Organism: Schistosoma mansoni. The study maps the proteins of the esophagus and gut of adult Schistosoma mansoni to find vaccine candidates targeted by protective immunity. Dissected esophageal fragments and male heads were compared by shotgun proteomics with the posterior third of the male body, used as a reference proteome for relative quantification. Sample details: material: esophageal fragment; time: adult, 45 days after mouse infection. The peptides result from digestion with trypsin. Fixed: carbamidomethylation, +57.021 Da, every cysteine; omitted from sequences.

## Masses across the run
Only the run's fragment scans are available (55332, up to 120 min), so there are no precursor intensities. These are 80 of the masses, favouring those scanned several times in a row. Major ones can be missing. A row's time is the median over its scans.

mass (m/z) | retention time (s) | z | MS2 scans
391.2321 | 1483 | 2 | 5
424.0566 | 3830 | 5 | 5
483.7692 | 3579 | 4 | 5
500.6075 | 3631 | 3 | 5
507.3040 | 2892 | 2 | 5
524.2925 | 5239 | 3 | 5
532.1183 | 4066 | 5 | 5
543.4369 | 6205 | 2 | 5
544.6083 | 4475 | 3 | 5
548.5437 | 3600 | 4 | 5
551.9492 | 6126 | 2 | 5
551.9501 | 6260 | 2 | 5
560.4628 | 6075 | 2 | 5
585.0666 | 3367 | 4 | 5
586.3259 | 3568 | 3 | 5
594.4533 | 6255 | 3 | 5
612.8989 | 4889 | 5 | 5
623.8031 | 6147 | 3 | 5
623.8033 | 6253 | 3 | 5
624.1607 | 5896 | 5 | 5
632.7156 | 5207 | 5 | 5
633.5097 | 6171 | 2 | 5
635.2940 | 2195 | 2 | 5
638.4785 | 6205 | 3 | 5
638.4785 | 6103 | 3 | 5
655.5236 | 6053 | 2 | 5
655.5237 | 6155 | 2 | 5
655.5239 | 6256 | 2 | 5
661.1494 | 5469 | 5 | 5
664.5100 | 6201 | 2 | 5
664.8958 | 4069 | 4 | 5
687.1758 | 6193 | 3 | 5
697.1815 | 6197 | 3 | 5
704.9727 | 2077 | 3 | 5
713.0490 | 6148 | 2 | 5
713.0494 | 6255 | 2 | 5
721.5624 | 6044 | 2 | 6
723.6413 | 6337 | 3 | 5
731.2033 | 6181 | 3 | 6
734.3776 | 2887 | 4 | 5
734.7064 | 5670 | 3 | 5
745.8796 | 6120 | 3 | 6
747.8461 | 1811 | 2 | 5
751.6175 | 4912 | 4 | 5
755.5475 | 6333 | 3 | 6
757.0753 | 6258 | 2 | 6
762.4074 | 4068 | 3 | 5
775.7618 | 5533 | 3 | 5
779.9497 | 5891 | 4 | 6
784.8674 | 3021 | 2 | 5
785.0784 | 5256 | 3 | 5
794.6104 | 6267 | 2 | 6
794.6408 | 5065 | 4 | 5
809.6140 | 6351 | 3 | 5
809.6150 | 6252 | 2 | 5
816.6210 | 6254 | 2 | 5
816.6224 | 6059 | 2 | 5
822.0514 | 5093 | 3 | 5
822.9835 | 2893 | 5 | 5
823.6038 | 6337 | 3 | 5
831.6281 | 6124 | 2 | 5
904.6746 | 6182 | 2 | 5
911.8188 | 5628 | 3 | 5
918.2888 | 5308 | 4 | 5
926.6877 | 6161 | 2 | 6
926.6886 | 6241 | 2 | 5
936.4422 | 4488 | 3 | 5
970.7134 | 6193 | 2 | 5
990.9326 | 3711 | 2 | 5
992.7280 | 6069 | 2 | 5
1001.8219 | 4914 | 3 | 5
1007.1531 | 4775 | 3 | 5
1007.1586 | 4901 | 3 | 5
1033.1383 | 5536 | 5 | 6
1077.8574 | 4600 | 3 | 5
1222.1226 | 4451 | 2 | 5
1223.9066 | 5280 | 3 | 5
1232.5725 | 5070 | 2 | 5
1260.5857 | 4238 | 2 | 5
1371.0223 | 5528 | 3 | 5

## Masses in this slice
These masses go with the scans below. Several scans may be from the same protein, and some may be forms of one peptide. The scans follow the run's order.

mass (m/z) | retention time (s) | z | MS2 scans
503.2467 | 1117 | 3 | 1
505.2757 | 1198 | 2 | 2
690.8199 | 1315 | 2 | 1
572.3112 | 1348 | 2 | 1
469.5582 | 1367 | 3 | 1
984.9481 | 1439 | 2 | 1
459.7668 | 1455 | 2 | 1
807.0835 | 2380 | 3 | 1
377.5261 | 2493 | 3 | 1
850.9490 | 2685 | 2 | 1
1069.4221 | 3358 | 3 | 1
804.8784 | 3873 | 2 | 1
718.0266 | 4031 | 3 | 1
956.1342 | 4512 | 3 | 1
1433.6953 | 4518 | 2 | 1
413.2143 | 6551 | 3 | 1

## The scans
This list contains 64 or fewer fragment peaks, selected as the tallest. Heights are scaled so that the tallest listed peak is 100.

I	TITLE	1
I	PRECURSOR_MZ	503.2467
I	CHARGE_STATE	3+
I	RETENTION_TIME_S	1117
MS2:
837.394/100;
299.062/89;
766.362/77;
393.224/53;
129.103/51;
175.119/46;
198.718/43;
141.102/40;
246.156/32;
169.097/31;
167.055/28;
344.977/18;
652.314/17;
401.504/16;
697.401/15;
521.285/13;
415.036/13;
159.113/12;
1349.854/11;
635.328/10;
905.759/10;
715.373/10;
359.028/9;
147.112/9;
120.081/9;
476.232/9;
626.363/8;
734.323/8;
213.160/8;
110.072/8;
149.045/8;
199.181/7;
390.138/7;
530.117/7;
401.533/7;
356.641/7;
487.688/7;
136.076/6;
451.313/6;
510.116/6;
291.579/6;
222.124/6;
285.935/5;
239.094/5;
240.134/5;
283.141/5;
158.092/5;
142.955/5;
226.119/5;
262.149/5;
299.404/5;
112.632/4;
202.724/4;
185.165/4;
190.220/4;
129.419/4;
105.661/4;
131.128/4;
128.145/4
Top candidate: KVNSTNDNNQFAR
Est. probability: 0.90
Marked peaks:
Imm-F	120.081
y1-NH3	158.092
y1	175.119
y2	246.156
y3	393.224
y4	521.285
y5	635.328

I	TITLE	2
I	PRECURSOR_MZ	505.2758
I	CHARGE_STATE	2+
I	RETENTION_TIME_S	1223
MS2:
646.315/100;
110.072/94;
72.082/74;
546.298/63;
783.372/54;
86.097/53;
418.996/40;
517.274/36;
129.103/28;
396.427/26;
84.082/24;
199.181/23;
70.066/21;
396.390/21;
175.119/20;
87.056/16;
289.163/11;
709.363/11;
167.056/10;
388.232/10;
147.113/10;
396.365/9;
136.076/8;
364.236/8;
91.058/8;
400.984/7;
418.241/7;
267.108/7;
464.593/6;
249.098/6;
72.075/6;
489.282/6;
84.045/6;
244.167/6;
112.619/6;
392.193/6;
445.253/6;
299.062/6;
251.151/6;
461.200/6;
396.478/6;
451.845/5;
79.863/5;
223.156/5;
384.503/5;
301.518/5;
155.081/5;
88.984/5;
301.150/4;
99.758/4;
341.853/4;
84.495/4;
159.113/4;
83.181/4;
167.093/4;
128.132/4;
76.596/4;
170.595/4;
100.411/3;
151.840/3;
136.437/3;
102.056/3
Top candidate: LIHEENVR
Est. probability: 0.99
Marked peaks:
Imm-V	72.082
Imm-E-H2O	84.045
Imm-L/I	86.097
Imm-N	87.056
Imm-E	102.056
Imm-H	110.072
y1	175.119
a2	199.181
int. IH-CO	223.156
int. HE-H2O	249.098
int. IH	251.151
int. HE	267.108
b3	364.236
y3	388.232
y6++	392.193
y4	517.274
y5	646.315
y6	783.372

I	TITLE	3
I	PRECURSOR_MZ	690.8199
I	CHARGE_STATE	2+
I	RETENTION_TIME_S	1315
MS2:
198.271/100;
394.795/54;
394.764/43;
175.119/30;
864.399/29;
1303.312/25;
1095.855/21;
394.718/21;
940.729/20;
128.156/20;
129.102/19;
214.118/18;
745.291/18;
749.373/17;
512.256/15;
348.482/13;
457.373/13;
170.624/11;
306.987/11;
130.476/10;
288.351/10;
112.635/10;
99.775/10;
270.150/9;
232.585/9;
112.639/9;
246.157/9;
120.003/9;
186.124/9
Top candidate: VNSTNDNNQFAR as its M+1 isotope
Est. probability: 0.90
Marked peaks:
y1	175.119
a2	186.124
b2	214.118
y2	246.157
y6	749.373
y7	864.399

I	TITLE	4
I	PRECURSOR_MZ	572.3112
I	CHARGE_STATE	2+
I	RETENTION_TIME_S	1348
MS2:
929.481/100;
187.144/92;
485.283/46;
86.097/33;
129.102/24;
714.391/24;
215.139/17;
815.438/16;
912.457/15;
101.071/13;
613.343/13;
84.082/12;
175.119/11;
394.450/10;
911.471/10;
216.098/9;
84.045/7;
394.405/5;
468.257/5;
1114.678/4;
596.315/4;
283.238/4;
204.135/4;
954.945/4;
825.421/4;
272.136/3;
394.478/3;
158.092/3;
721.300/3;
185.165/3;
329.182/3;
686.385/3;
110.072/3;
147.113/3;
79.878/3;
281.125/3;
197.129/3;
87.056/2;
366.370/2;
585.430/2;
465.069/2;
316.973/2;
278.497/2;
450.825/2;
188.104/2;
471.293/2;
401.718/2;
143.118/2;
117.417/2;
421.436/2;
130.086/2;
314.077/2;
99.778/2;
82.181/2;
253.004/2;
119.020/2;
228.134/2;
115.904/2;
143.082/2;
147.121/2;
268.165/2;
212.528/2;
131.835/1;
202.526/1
Top candidate: TINTTQPVNR
Est. probability: 0.99
Marked peaks:
Imm-Q-NH3	84.045
Imm-L/I	86.097
Imm-N	87.056
Imm-Q	101.071
y1-NH3	158.092
y1	175.119
a2	187.144
int. NT-CO	188.104
b2-H2O	197.129
b2	215.139
int. NT	216.098
int. IN	228.134
y2-NH3	272.136
b3	329.182
y4-NH3	468.257
y4	485.283
y5-NH3	596.315
y5	613.343
y6	714.391
y7	815.438
y8-H2O	911.471
y8-NH3	912.457
y8	929.481

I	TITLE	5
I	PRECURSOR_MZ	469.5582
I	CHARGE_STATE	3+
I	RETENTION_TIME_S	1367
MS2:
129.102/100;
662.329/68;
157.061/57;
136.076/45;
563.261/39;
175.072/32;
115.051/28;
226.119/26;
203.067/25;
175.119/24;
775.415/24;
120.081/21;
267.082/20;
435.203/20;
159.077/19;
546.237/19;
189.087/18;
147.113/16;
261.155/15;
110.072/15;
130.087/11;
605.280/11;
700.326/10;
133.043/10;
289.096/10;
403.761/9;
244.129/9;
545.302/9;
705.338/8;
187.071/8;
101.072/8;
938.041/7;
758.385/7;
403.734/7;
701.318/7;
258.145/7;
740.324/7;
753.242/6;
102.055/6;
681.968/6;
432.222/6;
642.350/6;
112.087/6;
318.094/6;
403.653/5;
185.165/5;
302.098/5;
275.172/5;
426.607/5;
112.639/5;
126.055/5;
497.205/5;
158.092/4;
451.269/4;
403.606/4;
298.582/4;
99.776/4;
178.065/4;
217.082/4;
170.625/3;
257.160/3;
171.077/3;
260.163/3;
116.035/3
Top candidate: SDDADKIVQCQK
Est. probability: 0.99
Marked peaks:
Imm-Q	101.072
y1-H2O	129.102
y1-NH3	130.087
Imm-C(cam)	133.043
y1	147.113
a2	175.072
b2	203.067
y2-H2O	257.160
y2-NH3	258.145
y2	275.172
int. DDA	302.098
b3	318.094
y3	435.203
y4-NH3	546.237
y4	563.261
y5	662.329
y6-NH3	758.385
y6	775.415

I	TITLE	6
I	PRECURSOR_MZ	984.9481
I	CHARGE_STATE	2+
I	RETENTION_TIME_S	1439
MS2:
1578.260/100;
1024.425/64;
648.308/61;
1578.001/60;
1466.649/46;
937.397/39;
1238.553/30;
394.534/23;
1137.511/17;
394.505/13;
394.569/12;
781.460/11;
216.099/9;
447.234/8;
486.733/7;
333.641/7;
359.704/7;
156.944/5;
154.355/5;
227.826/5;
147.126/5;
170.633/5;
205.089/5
Top candidate: SQSTVNNTLSSSN[Deamidated]GGSGSQR
Est. probability: 0.90
Marked peaks:
b2	216.099
y4	447.234
y7	648.308
y10	937.397
y11	1024.425
y12	1137.511
y13	1238.553
y15	1466.649

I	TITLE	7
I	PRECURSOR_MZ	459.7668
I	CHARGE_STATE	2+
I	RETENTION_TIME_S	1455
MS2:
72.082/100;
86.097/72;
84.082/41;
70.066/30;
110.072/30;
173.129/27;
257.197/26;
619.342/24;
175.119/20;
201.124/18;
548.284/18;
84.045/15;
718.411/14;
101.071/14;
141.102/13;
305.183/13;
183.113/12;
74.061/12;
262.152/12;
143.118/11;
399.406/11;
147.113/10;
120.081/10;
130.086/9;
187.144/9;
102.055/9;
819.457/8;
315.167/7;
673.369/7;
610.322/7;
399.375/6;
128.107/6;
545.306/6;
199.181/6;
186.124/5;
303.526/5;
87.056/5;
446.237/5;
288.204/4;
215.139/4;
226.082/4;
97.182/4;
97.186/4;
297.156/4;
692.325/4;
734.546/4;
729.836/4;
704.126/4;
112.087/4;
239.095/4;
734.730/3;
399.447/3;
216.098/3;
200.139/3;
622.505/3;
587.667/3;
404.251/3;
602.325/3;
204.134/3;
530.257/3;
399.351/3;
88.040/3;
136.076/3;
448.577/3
Top candidate: VTVNTVTGK
Est. probability: 0.99
Marked peaks:
Imm-V	72.082
Imm-T	74.061
Imm-K-NH3	84.082
Imm-N	87.056
y1-NH3	130.086
y1	147.113
a2	173.129
b2-H2O	183.113
y2-H2O	186.124
b2	201.124
y2	204.134
int. TVN-H2O	297.156
y3	305.183
int. TVN	315.167
y4	404.251
y6	619.342
y7	718.411
y8	819.457

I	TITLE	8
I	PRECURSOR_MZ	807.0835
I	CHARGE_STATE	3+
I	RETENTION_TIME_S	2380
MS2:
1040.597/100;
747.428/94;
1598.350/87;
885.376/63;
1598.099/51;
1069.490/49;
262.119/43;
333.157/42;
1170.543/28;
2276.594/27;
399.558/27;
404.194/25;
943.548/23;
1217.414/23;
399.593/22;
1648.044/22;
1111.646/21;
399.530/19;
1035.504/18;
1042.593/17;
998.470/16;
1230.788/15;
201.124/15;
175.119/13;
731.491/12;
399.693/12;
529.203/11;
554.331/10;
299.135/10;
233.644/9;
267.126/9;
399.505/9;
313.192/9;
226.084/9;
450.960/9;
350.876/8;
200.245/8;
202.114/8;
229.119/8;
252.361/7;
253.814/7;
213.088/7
Top candidate: FNAAVASNSQNTTAPPVPPHGIAR as its M+2 isotope
Est. probability: 0.80
Not ruled out: FNAAVASNSQN[Deamidated]TTAPPVPPHGIAR as its M+1 isotope (confidence 0.05)
Marked peaks (top candidate):
y1	175.119
b2	262.119
b3	333.157
b4	404.194
y7	747.428
y9	943.548
y10	1040.597
y11	1111.646

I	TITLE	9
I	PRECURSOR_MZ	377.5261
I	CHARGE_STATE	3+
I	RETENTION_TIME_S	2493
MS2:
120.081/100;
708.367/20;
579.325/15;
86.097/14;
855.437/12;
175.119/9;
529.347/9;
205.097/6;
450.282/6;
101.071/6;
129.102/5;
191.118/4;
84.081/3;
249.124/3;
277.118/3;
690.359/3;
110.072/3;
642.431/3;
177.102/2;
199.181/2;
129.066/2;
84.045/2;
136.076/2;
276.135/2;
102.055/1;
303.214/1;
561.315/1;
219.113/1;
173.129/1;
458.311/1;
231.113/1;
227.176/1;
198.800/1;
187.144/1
Top candidate: FGAFEEFKR
Est. probability: 0.99
Marked peaks:
Imm-E-H2O	84.045
Imm-K-NH3	84.081
int. GA-CO	101.071
Imm-E	102.055
Imm-F	120.081
int. GA	129.066
y1	175.119
a2	177.102
int. AF-CO	191.118
b2	205.097
int. AF	219.113
int. FE-CO	249.124
b3	276.135
int. FE	277.118
y2	303.214
y3	450.282
y4-H2O	561.315
y4	579.325
y5-H2O	690.359
y5	708.367
y6	855.437

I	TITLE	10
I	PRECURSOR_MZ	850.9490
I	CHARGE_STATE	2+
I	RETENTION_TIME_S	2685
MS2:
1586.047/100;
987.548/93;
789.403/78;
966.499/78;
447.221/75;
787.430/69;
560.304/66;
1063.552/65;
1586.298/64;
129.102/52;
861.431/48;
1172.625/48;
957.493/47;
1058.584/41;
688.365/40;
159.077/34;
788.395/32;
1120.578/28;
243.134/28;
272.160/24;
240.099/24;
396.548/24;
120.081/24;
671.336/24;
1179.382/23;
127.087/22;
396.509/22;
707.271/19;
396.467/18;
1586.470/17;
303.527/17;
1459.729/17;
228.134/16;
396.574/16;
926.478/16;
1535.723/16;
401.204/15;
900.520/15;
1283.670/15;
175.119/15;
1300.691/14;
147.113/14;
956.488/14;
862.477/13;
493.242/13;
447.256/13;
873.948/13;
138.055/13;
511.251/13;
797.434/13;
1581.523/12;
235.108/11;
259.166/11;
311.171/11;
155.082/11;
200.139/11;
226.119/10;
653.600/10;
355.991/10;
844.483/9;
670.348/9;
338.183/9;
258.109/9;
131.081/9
Top candidate: SALEQNASIVQIGNEK
Est. probability: 0.99
Marked peaks:
y1-H2O	129.102
a2	131.081
y1	147.113
b2	159.077
b3	272.160
b4	401.204
y4	447.221
b5-H2O	511.251
y5	560.304
y6-H2O	670.348
y6-NH3	671.336
y6	688.365
y7	787.430
y8	900.520
y9	987.548
y10	1058.584
y11	1172.625
y12-NH3	1283.670
y12	1300.691

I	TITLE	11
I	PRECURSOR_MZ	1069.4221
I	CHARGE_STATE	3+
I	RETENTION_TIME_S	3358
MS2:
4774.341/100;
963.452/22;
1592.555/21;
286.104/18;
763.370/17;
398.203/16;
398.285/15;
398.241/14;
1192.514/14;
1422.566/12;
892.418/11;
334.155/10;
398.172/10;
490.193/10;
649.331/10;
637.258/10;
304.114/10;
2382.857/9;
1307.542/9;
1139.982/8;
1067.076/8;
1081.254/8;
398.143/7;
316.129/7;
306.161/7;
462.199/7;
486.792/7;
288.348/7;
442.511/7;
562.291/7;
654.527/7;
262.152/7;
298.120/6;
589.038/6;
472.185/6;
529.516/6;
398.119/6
Top candidate: SSEWFLGCDESFDSHDDNDAENSSNVSR
Est. probability: 0.90
Marked peaks:
y2	262.152
b3-H2O	286.104
b3	304.114
a4	462.199
b4-H2O	472.185
b4	490.193
y5	562.291
b5	637.258
y6	649.331
y7	763.370
y8	892.418
y9	963.452
y11	1192.514
y12	1307.542
y13	1422.566
y21-NH3	2382.857

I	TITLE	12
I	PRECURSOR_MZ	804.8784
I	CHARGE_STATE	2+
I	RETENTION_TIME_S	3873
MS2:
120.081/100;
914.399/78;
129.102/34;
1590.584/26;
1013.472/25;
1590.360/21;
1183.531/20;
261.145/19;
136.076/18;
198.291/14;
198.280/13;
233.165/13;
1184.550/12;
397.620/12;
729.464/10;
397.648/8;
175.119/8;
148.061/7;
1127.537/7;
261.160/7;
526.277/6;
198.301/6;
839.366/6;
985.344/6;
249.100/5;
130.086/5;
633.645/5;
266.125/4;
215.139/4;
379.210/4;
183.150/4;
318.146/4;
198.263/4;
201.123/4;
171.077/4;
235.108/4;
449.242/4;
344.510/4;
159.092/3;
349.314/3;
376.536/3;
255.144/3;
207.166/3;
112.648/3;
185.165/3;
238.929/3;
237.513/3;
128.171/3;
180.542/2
Top candidate: HQLFTDDGVTSFIE
Est. probability: 0.99
Marked peaks:
Imm-F	120.081
y1	148.061
int. VT	201.123
int. LF-CO	233.165
int. SF	235.108
b2-NH3	249.100
y2	261.145
int. LF	261.160
b2	266.125
b3	379.210
int. TSFI	449.242
b4	526.277
b7-H2O	839.366
b8	914.399
b9	1013.472
b11-H2O	1183.531

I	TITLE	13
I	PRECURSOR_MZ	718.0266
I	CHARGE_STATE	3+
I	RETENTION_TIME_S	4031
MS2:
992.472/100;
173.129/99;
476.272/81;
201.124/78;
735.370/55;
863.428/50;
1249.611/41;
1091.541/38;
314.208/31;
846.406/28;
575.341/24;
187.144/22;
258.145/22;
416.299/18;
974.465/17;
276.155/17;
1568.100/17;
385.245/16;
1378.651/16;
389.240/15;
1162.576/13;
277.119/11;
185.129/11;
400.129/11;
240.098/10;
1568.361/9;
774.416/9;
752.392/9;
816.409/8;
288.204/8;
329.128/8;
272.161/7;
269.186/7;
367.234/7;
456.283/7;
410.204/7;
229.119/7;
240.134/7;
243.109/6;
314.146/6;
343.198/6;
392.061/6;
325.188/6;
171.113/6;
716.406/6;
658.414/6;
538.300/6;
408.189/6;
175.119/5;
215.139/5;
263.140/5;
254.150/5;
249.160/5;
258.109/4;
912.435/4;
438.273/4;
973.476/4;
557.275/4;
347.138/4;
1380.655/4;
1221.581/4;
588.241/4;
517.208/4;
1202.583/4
Top candidate: SLLAAGNFESAVEQCVSLEK
Est. probability: 0.99
Marked peaks:
int. AV	171.113
a2	173.129
int. LA	185.129
b2	201.124
int. VE	229.119
int. EQ-H2O	240.098
int. AGN	243.109
int. EQ	258.109
y2-H2O	258.145
y2	276.155
int. FE	277.119
int. AAGN	314.146
b3	314.208
int. CVS-H2O	329.128
int. CVS	347.138
b4-H2O	367.234
b4	385.245
y3	389.240
b5-H2O	438.273
b5	456.283
y4	476.272
int. VEQC	517.208
y5	575.341
y6	735.370
b8	774.416
y7-NH3	846.406
y7	863.428
y8-H2O	974.465
y8	992.472
y9	1091.541
y10	1162.576
y11	1249.611
y12	1378.651

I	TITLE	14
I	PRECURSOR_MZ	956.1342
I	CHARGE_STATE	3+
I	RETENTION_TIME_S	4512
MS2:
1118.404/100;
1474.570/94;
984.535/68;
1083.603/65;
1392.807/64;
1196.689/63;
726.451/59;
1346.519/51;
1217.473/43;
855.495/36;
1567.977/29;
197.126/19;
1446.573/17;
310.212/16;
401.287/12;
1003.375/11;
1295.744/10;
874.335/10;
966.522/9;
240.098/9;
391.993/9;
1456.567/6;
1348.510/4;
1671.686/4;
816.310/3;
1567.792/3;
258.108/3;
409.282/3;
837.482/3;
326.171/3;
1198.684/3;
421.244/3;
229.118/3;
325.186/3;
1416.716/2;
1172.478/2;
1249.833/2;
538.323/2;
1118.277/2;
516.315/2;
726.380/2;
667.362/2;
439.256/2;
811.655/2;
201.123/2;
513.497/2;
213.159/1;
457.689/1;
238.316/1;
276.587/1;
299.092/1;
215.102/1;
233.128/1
Top candidate: [Acetyl]-MEGNREDEDVEQPVLVEEPLDLIR
Est. probability: 0.99
Marked peaks:
int. PV	197.126
int. VE-CO	201.123
int. VL	213.159
int. DV	215.102
int. VE	229.118
int. EQ-H2O	240.098
int. EQ	258.108
int. PVL	310.212
int. QPV	325.186
int. PLD	326.171
y3	401.287
int. PVLV	409.282
int. PLDL	439.256
y4	516.315
int. PVLVE	538.323
int. PVLVEE	667.362
y6	726.451
y7-H2O	837.482
y7	855.495
b7	874.335
y8-H2O	966.522
y8	984.535
b8	1003.375
y9	1083.603
b9	1118.404
y10	1196.689
b10	1217.473
y11	1295.744
b11	1346.519
y12	1392.807
a12	1446.573
b12-H2O	1456.567
b12	1474.570

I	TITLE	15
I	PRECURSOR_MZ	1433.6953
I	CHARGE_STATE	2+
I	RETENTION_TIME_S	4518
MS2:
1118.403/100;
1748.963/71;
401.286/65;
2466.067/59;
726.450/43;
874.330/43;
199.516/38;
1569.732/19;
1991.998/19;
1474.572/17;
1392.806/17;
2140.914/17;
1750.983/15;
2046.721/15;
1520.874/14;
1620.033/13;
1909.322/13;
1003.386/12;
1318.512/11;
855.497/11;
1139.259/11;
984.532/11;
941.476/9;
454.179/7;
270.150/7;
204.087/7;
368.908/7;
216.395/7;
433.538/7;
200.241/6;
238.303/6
Same neutral mass as scan 14, at another charge and at about the same time. Recurring here: that scan's b8, b9, b12, y3, y6, y7, y8 and y12.
Top candidate: [Acetyl]-MEGNREDEDVEQPVLVEEPLDLIR
Est. probability: 0.90
Marked peaks:
y3	401.286
y6	726.450
y7	855.497
b7	874.330
y8	984.532
b8	1003.386
b9	1118.403
y12	1392.806
b12	1474.572
y13	1520.874
y15	1748.963
b18	2140.914
b21	2466.067

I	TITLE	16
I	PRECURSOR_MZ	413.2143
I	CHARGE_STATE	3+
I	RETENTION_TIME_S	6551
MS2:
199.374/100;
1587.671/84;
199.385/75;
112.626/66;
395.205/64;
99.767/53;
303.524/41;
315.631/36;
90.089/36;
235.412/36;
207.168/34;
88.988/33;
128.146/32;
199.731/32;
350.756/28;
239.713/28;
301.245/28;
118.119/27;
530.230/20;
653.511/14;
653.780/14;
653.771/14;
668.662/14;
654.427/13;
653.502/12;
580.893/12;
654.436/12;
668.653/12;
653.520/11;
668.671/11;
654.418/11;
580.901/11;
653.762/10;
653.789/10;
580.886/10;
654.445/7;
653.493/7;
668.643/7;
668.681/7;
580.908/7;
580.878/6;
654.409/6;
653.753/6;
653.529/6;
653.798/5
Top candidate: no peptide assigned

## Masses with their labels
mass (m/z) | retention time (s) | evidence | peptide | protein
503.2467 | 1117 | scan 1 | KVNSTNDNNQFAR | DH domain-containing protein (A0A3Q0KRP4)
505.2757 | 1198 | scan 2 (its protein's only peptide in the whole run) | LIHEENVR | Transmembrane protein 208 (A0A3Q0KQL0) (rests on one peptide)
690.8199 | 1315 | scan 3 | VNSTNDNNQFAR as its M+1 isotope | DH domain-containing protein (A0A3Q0KRP4)
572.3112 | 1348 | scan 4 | TINTTQPVNR | Microtubule-associated protein (A0A3Q0KRD3)
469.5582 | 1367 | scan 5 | SDDADKIVQCQK | Rab proteins geranylgeranyltransferase component A (A0A5K4F5P7)
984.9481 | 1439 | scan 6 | SQSTVNNTLSSSN[Deamidated]GGSGSQR | Microtubule-associated protein (A0A3Q0KRD3)
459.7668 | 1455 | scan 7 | VTVNTVTGK | Microtubule-associated protein (A0A3Q0KRD3)
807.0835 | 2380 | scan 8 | FNAAVASNSQNTTAPPVPPHGIAR as its M+2 isotope (uncertain) | DH domain-containing protein (A0A3Q0KRP4)
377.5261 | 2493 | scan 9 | FGAFEEFKR | Citrate transport protein (A0A5K4EQY2)
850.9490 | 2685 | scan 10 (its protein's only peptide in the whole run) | SALEQNASIVQIGNEK | Pleiotropic regulator 1 (A0A3Q0KJZ9) (rests on one peptide)
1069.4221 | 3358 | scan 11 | SSEWFLGCDESFDSHDDNDAENSSNVSR | Rab proteins geranylgeranyltransferase component A (A0A5K4F5P7)
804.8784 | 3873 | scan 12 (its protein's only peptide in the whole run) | HQLFTDDGVTSFIE | IMD domain-containing protein (A0A5K4ECM2) (rests on one peptide)
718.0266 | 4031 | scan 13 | SLLAAGNFESAVEQCVSLEK | Proteasome regulatory subunit-related (G4LX66)
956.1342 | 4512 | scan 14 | [Acetyl]-MEGNREDEDVEQPVLVEEPLDLIR | LSM3
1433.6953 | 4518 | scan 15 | [Acetyl]-MEGNREDEDVEQPVLVEEPLDLIR | LSM3
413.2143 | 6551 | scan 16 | unknown | -

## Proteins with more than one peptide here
- Scans 1, 3 and 8: 3 peptides of DH domain-containing protein (A0A3Q0KRP4). These scans cover residues 488-500 and 537-560 of its 647 residues.
- Scans 4, 6 and 7: 3 peptides of Microtubule-associated protein (A0A3Q0KRD3). These scans cover residues 171-190, 196-205 and 263-271 of its 410 residues.
- Scans 5 and 11: 2 peptides of Rab proteins geranylgeranyltransferase component A (A0A5K4F5P7). These scans cover residues 90-117 and 174-185 of its 781 residues.